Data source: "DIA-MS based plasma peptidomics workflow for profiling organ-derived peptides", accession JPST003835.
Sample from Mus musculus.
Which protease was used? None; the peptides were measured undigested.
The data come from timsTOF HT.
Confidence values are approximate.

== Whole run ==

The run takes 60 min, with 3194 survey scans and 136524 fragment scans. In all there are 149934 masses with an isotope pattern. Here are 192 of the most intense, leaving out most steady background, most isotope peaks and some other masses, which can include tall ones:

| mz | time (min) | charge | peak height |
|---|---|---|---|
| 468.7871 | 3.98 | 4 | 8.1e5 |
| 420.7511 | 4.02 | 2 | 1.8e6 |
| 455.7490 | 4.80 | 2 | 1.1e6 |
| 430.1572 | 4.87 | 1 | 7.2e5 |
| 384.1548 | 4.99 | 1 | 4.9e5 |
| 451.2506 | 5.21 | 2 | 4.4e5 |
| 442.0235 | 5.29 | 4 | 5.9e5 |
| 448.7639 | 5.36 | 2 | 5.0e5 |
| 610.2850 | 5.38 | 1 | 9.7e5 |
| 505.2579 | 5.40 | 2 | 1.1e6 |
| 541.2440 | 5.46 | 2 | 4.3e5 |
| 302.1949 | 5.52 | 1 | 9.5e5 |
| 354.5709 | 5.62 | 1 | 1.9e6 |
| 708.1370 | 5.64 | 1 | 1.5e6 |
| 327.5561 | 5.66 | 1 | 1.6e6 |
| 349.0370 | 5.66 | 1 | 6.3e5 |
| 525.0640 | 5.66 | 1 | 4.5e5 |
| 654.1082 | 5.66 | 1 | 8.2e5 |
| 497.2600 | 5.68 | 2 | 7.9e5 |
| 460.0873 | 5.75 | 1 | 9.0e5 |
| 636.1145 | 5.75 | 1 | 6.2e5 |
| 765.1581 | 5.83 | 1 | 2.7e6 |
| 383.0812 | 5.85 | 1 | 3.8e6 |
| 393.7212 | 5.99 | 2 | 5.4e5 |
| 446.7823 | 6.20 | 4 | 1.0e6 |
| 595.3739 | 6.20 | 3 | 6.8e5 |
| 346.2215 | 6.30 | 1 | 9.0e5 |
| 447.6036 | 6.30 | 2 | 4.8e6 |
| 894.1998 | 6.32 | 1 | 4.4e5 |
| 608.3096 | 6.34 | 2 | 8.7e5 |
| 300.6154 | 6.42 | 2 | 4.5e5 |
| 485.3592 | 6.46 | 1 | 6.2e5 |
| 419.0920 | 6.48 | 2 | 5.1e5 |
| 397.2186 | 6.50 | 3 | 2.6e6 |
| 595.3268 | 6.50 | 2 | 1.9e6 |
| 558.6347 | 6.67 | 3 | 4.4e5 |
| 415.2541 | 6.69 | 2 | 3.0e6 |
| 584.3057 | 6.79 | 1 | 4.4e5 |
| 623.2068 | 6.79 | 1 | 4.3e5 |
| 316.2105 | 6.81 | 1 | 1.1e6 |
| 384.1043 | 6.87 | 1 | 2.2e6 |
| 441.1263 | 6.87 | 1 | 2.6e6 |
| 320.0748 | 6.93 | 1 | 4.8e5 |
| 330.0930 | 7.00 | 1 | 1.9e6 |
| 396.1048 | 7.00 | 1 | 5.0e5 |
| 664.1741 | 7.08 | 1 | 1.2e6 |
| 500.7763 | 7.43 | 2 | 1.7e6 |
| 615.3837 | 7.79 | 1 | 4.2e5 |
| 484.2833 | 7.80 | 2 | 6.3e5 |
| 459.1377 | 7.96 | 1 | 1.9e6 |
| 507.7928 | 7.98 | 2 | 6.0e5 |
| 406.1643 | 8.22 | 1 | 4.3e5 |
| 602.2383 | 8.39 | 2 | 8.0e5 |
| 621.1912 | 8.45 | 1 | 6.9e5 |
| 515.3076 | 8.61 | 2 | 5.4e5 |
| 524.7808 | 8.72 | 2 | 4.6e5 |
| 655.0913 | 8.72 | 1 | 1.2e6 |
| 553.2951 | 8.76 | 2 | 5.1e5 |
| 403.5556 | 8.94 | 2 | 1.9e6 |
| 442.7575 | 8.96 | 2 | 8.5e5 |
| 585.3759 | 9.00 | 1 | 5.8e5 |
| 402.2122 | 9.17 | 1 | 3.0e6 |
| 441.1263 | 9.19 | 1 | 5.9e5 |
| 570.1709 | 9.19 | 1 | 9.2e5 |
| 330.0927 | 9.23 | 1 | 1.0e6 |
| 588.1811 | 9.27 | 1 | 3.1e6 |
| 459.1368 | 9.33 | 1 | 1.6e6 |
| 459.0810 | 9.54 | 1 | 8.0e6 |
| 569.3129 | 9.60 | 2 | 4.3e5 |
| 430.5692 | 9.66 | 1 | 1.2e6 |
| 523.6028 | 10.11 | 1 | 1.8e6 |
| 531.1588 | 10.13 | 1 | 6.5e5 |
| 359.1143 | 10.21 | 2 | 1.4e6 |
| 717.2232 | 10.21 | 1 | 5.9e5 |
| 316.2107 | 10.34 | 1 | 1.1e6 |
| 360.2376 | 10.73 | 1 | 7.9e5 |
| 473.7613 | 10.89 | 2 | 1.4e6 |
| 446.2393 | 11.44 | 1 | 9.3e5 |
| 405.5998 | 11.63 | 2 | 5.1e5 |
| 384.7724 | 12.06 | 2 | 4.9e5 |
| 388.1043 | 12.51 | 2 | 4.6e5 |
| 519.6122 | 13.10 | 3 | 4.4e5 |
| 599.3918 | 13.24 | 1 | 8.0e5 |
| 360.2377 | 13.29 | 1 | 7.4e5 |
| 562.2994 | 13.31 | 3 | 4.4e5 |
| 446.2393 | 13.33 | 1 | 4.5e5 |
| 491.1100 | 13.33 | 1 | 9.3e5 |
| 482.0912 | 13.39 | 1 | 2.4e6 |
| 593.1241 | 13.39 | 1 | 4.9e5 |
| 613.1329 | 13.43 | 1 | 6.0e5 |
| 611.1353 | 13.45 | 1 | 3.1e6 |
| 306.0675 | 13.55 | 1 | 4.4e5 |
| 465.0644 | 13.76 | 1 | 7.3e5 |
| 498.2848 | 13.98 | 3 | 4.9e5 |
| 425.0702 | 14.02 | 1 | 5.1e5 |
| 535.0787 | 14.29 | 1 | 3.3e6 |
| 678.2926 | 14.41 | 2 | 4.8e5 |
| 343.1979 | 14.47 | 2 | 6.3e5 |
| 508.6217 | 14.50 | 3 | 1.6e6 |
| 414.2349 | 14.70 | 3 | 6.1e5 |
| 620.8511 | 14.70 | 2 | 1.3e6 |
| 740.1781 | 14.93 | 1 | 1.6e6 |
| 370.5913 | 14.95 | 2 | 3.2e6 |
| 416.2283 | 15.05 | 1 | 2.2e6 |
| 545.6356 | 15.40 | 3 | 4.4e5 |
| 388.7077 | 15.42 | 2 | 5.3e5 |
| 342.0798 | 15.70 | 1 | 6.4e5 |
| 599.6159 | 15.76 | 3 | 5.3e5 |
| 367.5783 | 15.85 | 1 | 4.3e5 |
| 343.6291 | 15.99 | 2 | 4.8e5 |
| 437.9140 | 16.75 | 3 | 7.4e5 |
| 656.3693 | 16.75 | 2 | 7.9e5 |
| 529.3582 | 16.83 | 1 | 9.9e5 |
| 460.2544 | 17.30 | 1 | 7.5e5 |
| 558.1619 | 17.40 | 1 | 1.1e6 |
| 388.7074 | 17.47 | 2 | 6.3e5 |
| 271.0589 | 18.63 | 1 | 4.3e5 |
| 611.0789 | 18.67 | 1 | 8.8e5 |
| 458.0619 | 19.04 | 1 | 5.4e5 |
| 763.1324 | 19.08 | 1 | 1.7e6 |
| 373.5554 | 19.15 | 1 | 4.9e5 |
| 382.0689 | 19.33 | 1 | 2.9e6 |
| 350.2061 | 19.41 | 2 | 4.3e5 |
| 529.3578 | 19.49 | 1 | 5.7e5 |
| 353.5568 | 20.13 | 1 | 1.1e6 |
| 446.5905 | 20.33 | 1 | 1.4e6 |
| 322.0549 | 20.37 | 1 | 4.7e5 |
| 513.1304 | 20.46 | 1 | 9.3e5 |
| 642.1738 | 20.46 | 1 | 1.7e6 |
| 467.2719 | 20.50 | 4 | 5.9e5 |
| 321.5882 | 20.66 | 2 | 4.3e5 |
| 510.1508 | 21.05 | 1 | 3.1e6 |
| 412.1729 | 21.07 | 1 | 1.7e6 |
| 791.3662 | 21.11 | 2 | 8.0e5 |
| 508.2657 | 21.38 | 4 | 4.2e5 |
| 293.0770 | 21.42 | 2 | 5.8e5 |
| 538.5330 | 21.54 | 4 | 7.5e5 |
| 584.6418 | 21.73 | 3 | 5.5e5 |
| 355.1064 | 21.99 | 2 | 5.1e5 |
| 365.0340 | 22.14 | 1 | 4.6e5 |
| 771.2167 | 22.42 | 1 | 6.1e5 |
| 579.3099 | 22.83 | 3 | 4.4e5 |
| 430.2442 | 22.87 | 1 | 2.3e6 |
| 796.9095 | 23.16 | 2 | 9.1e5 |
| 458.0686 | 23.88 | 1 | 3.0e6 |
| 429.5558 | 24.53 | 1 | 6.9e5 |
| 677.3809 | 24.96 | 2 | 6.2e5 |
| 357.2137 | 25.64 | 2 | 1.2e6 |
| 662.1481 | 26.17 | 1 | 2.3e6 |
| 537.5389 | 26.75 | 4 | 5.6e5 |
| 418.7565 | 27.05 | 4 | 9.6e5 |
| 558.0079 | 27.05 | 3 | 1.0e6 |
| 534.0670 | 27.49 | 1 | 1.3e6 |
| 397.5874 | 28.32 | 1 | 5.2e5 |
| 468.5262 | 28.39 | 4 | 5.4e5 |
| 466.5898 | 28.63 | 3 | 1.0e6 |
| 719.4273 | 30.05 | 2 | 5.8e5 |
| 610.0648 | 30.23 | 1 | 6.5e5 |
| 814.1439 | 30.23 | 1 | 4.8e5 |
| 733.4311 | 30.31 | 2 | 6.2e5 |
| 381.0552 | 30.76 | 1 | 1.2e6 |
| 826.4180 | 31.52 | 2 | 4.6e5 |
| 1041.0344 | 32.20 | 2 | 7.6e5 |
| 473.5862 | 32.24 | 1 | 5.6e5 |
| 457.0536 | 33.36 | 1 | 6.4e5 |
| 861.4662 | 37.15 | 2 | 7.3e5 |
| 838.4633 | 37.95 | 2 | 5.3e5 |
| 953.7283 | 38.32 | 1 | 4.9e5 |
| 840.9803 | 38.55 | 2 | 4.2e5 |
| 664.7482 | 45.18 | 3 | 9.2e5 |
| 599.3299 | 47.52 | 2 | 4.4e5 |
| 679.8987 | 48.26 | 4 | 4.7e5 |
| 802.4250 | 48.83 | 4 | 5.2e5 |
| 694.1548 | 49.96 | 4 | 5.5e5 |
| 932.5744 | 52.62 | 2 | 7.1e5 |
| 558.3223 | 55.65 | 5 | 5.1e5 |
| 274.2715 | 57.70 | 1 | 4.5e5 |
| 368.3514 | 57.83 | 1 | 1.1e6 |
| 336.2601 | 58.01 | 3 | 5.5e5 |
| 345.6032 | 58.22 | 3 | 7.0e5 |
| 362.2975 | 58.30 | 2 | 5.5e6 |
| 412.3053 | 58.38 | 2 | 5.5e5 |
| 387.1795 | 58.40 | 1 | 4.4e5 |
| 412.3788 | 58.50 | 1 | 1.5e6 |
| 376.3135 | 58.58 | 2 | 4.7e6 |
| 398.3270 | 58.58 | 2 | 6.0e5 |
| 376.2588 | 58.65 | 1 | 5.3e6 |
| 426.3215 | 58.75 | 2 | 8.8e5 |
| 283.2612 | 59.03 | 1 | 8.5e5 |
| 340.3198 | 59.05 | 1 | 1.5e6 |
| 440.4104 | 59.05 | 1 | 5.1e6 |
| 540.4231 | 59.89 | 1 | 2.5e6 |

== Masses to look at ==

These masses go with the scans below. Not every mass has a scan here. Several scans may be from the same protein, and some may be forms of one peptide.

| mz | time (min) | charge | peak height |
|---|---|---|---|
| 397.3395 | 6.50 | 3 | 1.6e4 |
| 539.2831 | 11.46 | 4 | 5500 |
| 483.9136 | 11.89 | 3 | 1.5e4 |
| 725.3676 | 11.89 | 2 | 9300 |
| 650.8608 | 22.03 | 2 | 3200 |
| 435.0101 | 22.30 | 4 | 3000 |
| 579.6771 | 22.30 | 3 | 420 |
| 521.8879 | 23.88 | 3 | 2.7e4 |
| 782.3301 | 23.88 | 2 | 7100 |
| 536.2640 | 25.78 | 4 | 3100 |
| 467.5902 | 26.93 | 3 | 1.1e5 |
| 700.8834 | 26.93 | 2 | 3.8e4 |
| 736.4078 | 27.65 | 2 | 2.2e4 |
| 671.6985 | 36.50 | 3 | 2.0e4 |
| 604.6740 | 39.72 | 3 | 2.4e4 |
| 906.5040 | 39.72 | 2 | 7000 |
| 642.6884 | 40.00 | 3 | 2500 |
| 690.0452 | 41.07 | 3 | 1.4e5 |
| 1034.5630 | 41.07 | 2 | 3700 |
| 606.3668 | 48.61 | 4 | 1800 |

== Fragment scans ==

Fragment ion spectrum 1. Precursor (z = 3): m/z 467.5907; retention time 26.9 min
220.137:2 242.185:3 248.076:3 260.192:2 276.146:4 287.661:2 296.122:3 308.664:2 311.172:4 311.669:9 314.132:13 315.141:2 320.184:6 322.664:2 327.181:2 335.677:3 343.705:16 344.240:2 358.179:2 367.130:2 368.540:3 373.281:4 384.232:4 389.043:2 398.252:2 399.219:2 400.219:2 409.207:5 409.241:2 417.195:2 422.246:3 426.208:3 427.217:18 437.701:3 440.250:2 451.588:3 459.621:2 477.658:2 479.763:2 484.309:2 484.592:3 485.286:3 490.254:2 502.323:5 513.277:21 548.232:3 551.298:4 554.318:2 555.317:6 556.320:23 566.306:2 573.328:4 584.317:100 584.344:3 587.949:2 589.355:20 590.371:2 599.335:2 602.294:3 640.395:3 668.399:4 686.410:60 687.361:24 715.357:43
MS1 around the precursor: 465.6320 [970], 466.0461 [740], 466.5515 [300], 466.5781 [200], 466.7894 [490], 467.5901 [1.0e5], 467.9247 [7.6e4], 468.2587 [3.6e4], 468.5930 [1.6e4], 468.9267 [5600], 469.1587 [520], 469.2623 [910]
Peptide matches:
- GLRGEAMPSELKL (confidence 99%)
Peak identities:
584.32 → b6
686.41 → y6
715.36 → b7
687.36 → a7
556.32 → a6
513.28 → b5
589.36 → y5
427.22 → int(PSEL)
343.71 → y6++
314.13 → int(PSE)
555.32 → int(PSELK)
502.32 → y4
668.40 → y6-H2O
384.23 → b4
373.28 → y3
296.12 → int(PSE-H2O)
242.19 → y2-H2O
260.19 → y2
400.22 → y7-H2O++
566.31 → b6-H2O
358.18 → b7++
484.31 → y4-H2O

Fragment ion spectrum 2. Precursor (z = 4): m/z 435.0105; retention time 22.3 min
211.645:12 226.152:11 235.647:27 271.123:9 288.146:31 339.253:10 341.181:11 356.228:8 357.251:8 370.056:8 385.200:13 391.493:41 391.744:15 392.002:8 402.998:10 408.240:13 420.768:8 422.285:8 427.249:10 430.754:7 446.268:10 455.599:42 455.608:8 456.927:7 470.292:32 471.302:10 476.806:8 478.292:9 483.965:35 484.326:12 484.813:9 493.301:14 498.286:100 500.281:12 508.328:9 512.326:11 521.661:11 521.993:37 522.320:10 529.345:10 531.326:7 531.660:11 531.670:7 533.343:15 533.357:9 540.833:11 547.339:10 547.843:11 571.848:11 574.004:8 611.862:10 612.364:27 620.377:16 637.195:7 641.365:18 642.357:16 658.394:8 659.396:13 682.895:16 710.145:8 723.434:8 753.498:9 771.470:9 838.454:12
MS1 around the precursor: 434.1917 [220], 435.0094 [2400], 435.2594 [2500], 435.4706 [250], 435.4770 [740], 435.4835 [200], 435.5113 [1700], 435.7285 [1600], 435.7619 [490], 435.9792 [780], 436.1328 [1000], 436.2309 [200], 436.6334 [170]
Peptide matches:
- MRPIPKDKLERLLQ (confidence 99%)
Peak identities:
498.29 → b4
455.60 → b11+++
483.97 → y12+++
470.29 → a4
288.15 → b2
641.37 → y5-NH3
620.38 → y10++
682.90 → b11++
493.30 → b12+++
385.20 → b3
838.45 → b7
341.18 → int(PKD)
512.33 → y4-NH3
571.85 → y9++
611.86 → y10-NH3++
529.35 → y4
771.47 → y6
271.12 → b2-NH3
658.39 → y5
723.43 → b6
430.75 → precursor-NH3++++
531.33 → b9-H2O++

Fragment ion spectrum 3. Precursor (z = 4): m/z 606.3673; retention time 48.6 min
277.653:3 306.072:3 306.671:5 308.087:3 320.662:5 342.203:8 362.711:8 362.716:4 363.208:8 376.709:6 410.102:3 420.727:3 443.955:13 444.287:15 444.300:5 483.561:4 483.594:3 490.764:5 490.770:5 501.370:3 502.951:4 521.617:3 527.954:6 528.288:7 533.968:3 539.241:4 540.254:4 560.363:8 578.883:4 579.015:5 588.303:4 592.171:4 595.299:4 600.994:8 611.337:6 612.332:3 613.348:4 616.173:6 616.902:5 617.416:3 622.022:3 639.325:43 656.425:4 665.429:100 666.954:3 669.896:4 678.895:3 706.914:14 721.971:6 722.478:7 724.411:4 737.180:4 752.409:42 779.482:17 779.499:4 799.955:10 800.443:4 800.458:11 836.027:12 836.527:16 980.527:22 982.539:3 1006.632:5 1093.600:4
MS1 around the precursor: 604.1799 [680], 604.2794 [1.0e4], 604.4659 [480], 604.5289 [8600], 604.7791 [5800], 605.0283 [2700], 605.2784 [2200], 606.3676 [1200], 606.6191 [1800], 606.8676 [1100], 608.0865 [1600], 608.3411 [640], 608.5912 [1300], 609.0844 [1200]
Peptide matches:
- GYRYVILDIPLLFETKKLLK (confidence 99%)
Peak identities:
665.43 → y11++
639.33 → b5
752.41 → b6
980.53 → b8
779.48 → y13++
836.53 → y14++ M+1
444.29 → y11+++ M+1
443.96 → y11+++
836.03 → y14++
342.20 → int(ILD)
560.36 → y9++
722.48 → y12++ M+1
721.97 → y12++
376.71 → b6++
1006.63 → y8
616.90 → y10++
490.76 → b8++
1093.60 → b9
656.43 → y11-H2O++
540.25 → b4
724.41 → a6

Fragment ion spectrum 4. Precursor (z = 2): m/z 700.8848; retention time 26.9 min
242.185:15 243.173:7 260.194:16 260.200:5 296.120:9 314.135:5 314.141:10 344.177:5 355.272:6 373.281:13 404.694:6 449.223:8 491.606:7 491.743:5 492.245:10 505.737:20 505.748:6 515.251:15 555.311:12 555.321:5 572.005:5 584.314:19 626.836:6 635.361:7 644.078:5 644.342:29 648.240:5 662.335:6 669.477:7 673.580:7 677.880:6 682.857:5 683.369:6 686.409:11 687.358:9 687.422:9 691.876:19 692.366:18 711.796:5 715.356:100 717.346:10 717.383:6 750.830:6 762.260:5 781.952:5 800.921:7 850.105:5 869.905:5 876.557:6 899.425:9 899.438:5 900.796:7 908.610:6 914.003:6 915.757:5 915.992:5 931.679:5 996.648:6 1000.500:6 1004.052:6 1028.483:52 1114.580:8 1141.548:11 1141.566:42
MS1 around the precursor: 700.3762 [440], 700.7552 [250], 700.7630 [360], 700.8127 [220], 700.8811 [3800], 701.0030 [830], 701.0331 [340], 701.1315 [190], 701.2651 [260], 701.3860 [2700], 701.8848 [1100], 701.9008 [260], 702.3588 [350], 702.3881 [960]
Same neutral mass as scan 1, in a different charge state and at about the same time. The peaks in common include that scan's b6, b7, y2, y3 and y6.
Peptide matches:
- GLRGEAMPSELKL (confidence 90%)
Peak identities:
715.36 → b7
1028.48 → b10
1141.57 → b11
505.74 → b10-H2O++
691.88 → precursor-H2O++
584.31 → b6
692.37 → precursor-NH3++
242.19 → y2-H2O
373.28 → y3
555.31 → int(PSELK)
686.41 → y6
687.36 → a7
243.17 → y2-NH3
1000.50 → y9-NH3
355.27 → y3-H2O
314.14 → int(PSE)
260.20 → y2
899.44 → b9

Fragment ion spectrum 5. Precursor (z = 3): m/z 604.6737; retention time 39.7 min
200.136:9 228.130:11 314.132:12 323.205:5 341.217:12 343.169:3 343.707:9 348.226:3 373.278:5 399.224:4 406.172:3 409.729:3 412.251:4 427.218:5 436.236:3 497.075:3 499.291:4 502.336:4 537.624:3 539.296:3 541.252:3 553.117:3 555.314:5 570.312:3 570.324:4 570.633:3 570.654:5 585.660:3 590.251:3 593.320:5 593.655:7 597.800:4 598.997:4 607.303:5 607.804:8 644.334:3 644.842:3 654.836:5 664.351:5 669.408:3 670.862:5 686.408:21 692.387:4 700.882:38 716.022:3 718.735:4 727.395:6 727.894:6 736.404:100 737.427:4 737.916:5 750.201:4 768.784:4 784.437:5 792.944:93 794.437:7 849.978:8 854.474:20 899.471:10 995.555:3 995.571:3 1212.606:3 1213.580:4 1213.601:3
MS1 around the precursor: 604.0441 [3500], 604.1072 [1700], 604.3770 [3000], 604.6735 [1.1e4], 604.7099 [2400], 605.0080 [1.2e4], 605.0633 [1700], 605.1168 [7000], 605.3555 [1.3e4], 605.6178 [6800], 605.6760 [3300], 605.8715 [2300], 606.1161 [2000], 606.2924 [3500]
Relative to scan 4, this peptide measures about 411.24 Da heavier. The peaks in common include that scan's y3 and y6. Shifted by that mass: scan 4's b6 to 995.57 (b10 here).
Peptide matches:
- NLLAGLRGEAMPSELKL (confidence 90%)
Peak identities:
736.40 → y14++
792.94 → y15++
700.88 → y13++
686.41 → y6
314.13 → int(PSE)
341.22 → b3
343.71 → y6++
200.14 → a2
727.89 → y14-NH3++
727.40 → y14-H2O++
373.28 → y3
784.44 → y15-NH3++
427.22 → int(PSEL)
555.31 → int(PSELK)
323.21 → b3-H2O
599.00 → precursor-NH3+++
412.25 → b4
436.24 → y8-NH3++
1213.60 → y11-NH3
995.57 → b10

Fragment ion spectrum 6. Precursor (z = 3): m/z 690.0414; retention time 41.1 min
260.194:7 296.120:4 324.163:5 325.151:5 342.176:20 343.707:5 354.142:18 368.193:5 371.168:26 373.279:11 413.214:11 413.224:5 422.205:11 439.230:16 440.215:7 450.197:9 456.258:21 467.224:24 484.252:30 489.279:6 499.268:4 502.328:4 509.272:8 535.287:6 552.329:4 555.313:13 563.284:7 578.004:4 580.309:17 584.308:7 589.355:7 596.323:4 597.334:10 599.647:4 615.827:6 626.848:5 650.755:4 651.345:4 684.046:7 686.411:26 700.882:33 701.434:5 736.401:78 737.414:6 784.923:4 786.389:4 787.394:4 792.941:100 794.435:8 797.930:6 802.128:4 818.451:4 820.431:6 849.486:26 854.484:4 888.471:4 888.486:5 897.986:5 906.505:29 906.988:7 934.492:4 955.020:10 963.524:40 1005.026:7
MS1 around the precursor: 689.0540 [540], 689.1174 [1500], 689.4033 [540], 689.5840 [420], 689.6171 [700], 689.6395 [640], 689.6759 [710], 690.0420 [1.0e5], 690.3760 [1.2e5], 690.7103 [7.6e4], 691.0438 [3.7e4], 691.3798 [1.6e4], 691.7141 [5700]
Relative to scan 5, the neutral mass is about 256.10 Da heavier. Recurring here: scan 5's y3, y6, y6++, y13++, y14++ and y15++. Moved by the same mass: scan 5's b3 to 597.33 (b6 here).
Peptide matches:
- AANNLLAGLRGEAMPSELKL (confidence 90%)
Peak identities:
792.94 → y15++
736.40 → y14++
963.52 → y18++
700.88 → y13++
484.25 → b5
906.51 → y17++
371.17 → b4
849.49 → y16++
686.41 → y6
467.22 → b5-NH3
456.26 → a5
342.18 → int(NNL)
354.14 → b4-NH3
580.31 → b6-NH3
555.31 → int(PSELK)
413.21 → int(ANNL)
373.28 → y3
955.02 → y18-NH3++
597.33 → b6
509.27 → y9++
260.19 → y2
589.36 → y5
684.05 → precursor-H2O+++
489.28 → b10-NH3++
615.83 → y11++
897.99 → y17-NH3++
888.49 → y8
343.71 → y6++
651.35 → b7-NH3
502.33 → y4

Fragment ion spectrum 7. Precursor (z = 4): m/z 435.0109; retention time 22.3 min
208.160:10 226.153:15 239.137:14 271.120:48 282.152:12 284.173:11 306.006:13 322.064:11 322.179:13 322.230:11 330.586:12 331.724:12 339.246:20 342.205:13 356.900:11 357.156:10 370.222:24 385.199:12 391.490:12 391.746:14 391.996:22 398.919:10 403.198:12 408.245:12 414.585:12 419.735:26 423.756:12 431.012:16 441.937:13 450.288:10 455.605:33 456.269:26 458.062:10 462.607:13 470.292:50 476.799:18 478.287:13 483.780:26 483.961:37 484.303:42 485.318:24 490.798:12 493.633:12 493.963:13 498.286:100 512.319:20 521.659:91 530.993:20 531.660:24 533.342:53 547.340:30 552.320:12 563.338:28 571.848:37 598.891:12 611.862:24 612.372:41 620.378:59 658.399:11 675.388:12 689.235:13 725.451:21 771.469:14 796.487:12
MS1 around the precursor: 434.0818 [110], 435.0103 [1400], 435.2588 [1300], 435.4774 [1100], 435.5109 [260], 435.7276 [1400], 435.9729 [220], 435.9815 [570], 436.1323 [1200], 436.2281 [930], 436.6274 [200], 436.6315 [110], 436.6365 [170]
The same precursor as scan 2 and at about the same time. Shared peaks include that scan's b3, b4, b11+++, y5, y6, y9++, y10++ and y12+++.
Peptide matches:
- MRPIPKDKLERLLQ (confidence 99%)
Peak identities:
498.29 → b4
620.38 → y10++
470.29 → a4
271.12 → b2-NH3
483.96 → y12+++
571.85 → y9++
455.61 → b11+++
563.34 → y9-NH3++
419.74 → b7++
483.78 → b8++
611.86 → y10-NH3++
725.45 → y12++
530.99 → b13+++
512.32 → y4-NH3
771.47 → y6
385.20 → b3
658.40 → y5
450.29 → y7++

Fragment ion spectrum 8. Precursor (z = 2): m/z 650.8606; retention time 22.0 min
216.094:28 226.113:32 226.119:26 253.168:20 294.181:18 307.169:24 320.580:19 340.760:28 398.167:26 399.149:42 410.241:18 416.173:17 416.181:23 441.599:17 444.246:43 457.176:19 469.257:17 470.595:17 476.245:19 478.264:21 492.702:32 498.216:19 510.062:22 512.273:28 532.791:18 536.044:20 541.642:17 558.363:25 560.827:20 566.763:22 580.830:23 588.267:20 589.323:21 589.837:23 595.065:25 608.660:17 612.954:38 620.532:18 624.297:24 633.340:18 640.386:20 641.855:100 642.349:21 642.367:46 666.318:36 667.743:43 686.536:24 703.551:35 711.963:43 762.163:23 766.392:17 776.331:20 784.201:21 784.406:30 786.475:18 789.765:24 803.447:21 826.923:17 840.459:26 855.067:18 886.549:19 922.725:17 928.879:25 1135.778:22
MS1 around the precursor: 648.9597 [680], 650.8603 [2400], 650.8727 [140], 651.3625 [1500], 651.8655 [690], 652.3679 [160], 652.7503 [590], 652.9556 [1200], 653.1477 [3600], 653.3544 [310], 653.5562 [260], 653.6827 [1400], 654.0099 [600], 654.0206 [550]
Peptide matches:
- QSEAVKTLPQLS (confidence 40%)
Peak identities:
641.86 → precursor-H2O++
444.25 → y4
399.15 → b4-NH3
216.09 → b2
840.46 → b8-NH3
398.17 → b4-H2O
416.18 → b4
589.32 → b11-H2O++
642.35 → precursor-NH3++
498.22 → b5-NH3
786.48 → y7
532.79 → b10-H2O++
469.26 → b9-NH3++

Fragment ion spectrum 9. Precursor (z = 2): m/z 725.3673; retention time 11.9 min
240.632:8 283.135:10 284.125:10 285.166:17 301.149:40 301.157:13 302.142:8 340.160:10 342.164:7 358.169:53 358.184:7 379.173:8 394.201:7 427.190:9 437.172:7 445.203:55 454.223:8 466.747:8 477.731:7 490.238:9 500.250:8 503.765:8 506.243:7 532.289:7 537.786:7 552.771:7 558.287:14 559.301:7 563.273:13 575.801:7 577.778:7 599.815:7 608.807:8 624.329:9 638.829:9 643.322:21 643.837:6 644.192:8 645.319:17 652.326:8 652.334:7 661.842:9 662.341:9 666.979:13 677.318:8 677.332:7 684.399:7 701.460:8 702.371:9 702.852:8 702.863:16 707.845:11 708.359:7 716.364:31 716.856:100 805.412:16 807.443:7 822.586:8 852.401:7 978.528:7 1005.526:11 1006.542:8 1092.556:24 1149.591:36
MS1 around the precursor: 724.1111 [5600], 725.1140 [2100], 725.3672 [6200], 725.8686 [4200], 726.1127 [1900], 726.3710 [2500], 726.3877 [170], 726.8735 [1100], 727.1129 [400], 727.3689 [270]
Peptide matches:
- RQFMNKSLSGPGQ (confidence 99%)
Peak identities:
716.86 → precursor-NH3++
445.20 → y5
358.17 → y4
301.15 → y3
1149.59 → b10
716.36 → precursor-H2O++
1092.56 → b9
643.32 → b12-H2O++
285.17 → b2
645.32 → y7
805.41 → b6
558.29 → y6
563.27 → b4
1005.53 → b8
340.16 → y4-H2O
284.13 → y3-NH3
427.19 → y5-H2O
677.32 → b5
394.20 → b6-H2O++
652.33 → b12++

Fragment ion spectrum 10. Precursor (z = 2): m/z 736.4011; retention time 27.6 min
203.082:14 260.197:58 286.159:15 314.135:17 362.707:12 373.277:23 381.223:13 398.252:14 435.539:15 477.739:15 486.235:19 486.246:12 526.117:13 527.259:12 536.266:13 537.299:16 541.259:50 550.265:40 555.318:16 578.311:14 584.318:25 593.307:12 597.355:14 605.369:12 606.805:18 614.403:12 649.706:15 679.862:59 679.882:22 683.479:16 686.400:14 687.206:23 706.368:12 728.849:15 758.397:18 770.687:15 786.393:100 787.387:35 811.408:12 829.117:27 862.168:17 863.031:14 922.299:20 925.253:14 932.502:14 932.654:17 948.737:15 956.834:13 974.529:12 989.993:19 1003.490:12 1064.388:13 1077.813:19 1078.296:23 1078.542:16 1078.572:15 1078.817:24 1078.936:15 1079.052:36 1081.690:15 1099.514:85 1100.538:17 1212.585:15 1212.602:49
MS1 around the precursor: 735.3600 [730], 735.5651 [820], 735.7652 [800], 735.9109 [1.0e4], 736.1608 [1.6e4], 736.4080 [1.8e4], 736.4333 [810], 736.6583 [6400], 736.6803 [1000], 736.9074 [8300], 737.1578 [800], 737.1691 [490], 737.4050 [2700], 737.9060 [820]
Compared with scan 4, this peptide measures about 71.03 Da heavier. The peaks in common include scan 4's y2, y3 and y6. Shifted by that mass: scan 4's b7 to 786.39 (b8 here), b10 to 1099.51 (b11 here), b11 to 1212.60 (b12 here).
Peptide matches:
- AGLRGEAMPSELKL (confidence 90%)
Peak identities:
786.39 → b8
1099.51 → b11
260.20 → y2
541.26 → b11-H2O++
1212.60 → b12
550.27 → b11++
584.32 → b6
373.28 → y3
606.81 → b12++
758.40 → a8
314.14 → int(PSE)
555.32 → int(PSELK)
398.25 → b4
686.40 → y6
381.22 → b4-NH3

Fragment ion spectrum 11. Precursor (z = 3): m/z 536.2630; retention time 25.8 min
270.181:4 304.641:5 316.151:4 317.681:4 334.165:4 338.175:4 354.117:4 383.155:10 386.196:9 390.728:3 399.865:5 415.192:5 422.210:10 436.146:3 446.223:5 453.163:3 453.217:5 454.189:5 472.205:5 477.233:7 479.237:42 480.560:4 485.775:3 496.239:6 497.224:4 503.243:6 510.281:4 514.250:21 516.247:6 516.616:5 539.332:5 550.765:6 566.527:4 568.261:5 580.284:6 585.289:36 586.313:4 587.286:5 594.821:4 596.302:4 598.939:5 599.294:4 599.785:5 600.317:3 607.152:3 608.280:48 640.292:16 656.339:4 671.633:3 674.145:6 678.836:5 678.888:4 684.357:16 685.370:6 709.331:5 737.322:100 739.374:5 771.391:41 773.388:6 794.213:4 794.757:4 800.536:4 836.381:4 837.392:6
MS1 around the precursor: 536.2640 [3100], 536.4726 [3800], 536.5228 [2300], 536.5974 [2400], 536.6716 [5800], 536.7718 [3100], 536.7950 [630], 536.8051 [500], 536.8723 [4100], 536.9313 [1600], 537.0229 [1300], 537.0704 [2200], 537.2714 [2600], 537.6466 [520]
Peptide matches: not identified

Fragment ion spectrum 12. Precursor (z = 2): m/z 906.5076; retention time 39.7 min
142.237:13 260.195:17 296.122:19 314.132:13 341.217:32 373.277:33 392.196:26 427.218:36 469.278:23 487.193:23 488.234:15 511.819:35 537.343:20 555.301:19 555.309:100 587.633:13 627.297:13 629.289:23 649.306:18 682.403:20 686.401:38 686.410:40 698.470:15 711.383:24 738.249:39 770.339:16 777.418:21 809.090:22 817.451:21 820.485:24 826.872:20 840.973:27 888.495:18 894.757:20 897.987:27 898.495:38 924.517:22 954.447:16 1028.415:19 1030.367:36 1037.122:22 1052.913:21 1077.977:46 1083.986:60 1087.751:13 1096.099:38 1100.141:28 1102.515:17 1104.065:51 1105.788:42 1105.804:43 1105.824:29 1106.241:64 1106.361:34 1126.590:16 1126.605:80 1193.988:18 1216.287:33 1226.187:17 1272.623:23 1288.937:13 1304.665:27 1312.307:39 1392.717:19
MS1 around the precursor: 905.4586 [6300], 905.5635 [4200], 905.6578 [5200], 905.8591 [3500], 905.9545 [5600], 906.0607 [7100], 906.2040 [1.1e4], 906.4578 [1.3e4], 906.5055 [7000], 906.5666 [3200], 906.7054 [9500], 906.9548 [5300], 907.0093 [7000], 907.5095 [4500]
Same neutral mass as scan 5, in a different charge state and at about the same time. The peaks in common include scan 5's b3, y3 and y6.
Peptide matches:
- NLLAGLRGEAMPSELKL (confidence 99%)
Peak identities:
1126.61 → b11
686.41 → y6
898.50 → precursor-NH3++ M+1
373.28 → y3
341.22 → b3
840.97 → b16++
897.99 → precursor-NH3++
469.28 → b5
924.52 → b9
817.45 → y7
555.30 → b11-NH3++
888.50 → y8
260.20 → y2

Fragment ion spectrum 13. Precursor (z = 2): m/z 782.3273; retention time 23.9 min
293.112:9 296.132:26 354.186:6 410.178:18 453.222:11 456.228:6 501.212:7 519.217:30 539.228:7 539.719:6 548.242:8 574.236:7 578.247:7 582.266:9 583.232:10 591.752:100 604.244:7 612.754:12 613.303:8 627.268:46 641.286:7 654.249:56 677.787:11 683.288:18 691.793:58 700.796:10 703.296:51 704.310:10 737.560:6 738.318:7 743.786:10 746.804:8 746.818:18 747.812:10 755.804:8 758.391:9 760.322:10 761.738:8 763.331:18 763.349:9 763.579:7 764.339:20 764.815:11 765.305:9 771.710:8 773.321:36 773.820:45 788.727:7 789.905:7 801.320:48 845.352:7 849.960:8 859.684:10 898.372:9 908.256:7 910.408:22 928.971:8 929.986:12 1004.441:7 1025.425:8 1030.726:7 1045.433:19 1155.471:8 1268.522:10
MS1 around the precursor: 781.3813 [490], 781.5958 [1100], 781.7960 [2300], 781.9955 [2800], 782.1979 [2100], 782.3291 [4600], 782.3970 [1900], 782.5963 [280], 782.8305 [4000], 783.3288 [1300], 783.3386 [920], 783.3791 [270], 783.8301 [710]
Peptide matches:
- ASHNEDFPFHAEY (confidence 99%)
Peak identities:
591.75 → b10++
691.79 → b12++
654.25 → b6
703.30 → y11++
801.32 → b7
627.27 → b11++
773.82 → precursor-NH3++
773.32 → precursor-H2O++
519.22 → y4
296.13 → b3
910.41 → y7
1045.43 → b9
410.18 → b4
683.29 → b12-NH3++
453.22 → int(PFHA)
583.23 → b10-NH3++
1268.52 → y10
763.35 → y6
293.11 → y2-H2O
898.37 → b8
582.27 → int(PFHAE)
746.80 → y12++
1025.43 → y8
539.23 → b5
501.21 → y4-H2O

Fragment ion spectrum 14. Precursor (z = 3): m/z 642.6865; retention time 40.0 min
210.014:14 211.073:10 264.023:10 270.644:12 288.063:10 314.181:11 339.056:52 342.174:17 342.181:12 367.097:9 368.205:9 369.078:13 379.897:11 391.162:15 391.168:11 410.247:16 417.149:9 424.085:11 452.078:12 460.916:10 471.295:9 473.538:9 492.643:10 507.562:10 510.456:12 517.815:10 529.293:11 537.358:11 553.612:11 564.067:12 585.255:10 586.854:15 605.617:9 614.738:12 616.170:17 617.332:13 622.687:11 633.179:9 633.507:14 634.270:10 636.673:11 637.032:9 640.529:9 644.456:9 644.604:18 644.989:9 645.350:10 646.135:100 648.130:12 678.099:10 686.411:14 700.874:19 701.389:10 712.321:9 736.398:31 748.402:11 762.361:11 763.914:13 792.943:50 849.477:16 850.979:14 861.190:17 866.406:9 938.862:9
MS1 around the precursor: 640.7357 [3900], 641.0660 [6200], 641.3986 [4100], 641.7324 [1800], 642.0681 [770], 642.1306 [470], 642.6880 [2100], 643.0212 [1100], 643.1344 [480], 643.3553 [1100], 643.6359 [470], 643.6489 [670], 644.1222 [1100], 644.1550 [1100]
Against scan 5, the neutral mass is about 114.04 Da heavier. The peaks in common include that scan's y6, y13++, y14++ and y15++.
Peptide matches:
- NNLLAGLRGEAMPSELKL (confidence 90%)
Peak identities:
792.94 → y15++
736.40 → y14++
700.87 → y13++
342.17 → b3
849.48 → y16++
686.41 → y6
314.18 → a3
636.67 → precursor-H2O+++

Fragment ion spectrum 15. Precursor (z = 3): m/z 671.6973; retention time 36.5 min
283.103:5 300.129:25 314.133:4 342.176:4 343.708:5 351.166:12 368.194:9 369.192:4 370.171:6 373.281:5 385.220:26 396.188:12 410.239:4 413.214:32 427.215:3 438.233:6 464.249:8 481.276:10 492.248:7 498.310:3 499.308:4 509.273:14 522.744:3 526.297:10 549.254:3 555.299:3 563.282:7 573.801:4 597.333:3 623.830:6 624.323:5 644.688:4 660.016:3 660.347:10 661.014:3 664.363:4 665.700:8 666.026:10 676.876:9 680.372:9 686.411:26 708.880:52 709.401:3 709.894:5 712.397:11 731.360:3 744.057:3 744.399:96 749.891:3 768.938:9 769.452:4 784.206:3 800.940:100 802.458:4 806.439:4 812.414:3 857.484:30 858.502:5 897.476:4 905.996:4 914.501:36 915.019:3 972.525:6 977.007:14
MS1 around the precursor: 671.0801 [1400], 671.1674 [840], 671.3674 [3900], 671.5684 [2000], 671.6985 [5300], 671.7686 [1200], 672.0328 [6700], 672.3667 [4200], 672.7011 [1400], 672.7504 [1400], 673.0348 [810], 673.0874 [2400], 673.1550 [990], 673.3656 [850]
Relative to scan 6, this peptide measures about 55.03 Da lighter. The peaks in common include scan 6's y3, y6 and y6++. Shifted by that mass, divided by the ion's charge: that scan's y14++ to 708.88 (y13++ here).
Peptide matches:
- ANNLLAGLRGEAM[Oxidation]PSELKL (confidence 99%)
Peak identities:
800.94 → y15++
744.40 → y14++
708.88 → y13++
914.50 → y17++
413.21 → b4
857.48 → y16++
385.22 → a4
686.41 → y6
300.13 → b3
509.27 → b5-NH3
396.19 → b4-NH3
712.40 → y14-CH4SO++
526.30 → b5
666.03 → precursor-NH3+++
680.37 → y12++
768.94 → y15-CH4SO++
676.88 → y13-CH4SO++
665.70 → precursor-H2O+++
623.83 → y11++
343.71 → y6++
373.28 → y3
283.10 → b3-NH3
342.18 → int(NNL)
314.13 → int(PSE)
906.00 → y17-NH3++
597.33 → b6
555.30 → b11++
427.22 → int(PSEL)

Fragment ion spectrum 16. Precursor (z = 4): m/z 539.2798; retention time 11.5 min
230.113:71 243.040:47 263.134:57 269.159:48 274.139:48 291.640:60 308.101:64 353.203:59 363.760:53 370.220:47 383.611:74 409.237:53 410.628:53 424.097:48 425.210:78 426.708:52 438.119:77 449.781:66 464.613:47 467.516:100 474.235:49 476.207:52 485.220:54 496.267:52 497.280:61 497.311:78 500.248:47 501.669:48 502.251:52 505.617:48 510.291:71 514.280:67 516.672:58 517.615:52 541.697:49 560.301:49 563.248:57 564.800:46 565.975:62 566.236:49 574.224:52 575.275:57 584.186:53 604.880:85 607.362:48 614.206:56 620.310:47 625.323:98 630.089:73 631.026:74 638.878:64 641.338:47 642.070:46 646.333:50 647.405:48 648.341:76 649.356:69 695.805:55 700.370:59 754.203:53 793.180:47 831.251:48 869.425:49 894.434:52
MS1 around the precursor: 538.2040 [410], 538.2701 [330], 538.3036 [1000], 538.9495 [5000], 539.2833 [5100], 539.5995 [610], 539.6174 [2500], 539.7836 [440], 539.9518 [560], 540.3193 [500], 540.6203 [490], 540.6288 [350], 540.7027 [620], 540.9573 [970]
Peptide matches: no peptide assigned

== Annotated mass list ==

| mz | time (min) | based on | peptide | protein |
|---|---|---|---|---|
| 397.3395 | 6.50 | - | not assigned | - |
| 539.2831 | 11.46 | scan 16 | not assigned | - |
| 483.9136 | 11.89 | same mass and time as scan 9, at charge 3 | RQFMNKSLSGPGQ | Arpc3 |
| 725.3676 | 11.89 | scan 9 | RQFMNKSLSGPGQ | Arpc3 |
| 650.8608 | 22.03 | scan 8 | QSEAVKTLPQLS (only a guess) | Dglucy, if the peptide is right |
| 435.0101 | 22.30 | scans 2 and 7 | MRPIPKDKLERLLQ | Dglucy |
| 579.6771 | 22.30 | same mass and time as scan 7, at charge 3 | MRPIPKDKLERLLQ | Dglucy |
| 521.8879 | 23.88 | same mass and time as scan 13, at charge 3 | ASHNEDFPFHAEY | Akr1b10 |
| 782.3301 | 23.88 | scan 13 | ASHNEDFPFHAEY | Akr1b10 |
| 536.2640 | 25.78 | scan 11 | not assigned | - |
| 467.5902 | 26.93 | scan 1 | GLRGEAMPSELKL | Grhpr |
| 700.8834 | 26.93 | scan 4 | GLRGEAMPSELKL | Grhpr |
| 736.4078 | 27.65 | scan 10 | AGLRGEAMPSELKL | Grhpr |
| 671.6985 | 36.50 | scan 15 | ANNLLAGLRGEAM[Oxidation]PSELKL | Grhpr |
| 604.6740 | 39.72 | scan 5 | NLLAGLRGEAMPSELKL | Grhpr |
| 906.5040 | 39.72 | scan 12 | NLLAGLRGEAMPSELKL | Grhpr |
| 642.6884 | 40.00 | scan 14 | NNLLAGLRGEAMPSELKL | Grhpr |
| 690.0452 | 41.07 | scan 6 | AANNLLAGLRGEAMPSELKL | Grhpr |
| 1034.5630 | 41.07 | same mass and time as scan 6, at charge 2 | AANNLLAGLRGEAMPSELKL | Grhpr |
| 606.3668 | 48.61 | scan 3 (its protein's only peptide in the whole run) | GYRYVILDIPLLFETKKLLK | Dcakd (rests on one peptide) |

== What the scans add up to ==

- Scans 1, 4, 5, 6, 10, 12, 14 and 15: 6 peptides of Glyoxylate reductase/hydroxypyruvate reductase (Grhpr, Q91Z53). These scans cover residues 309-328 of its 328 residues.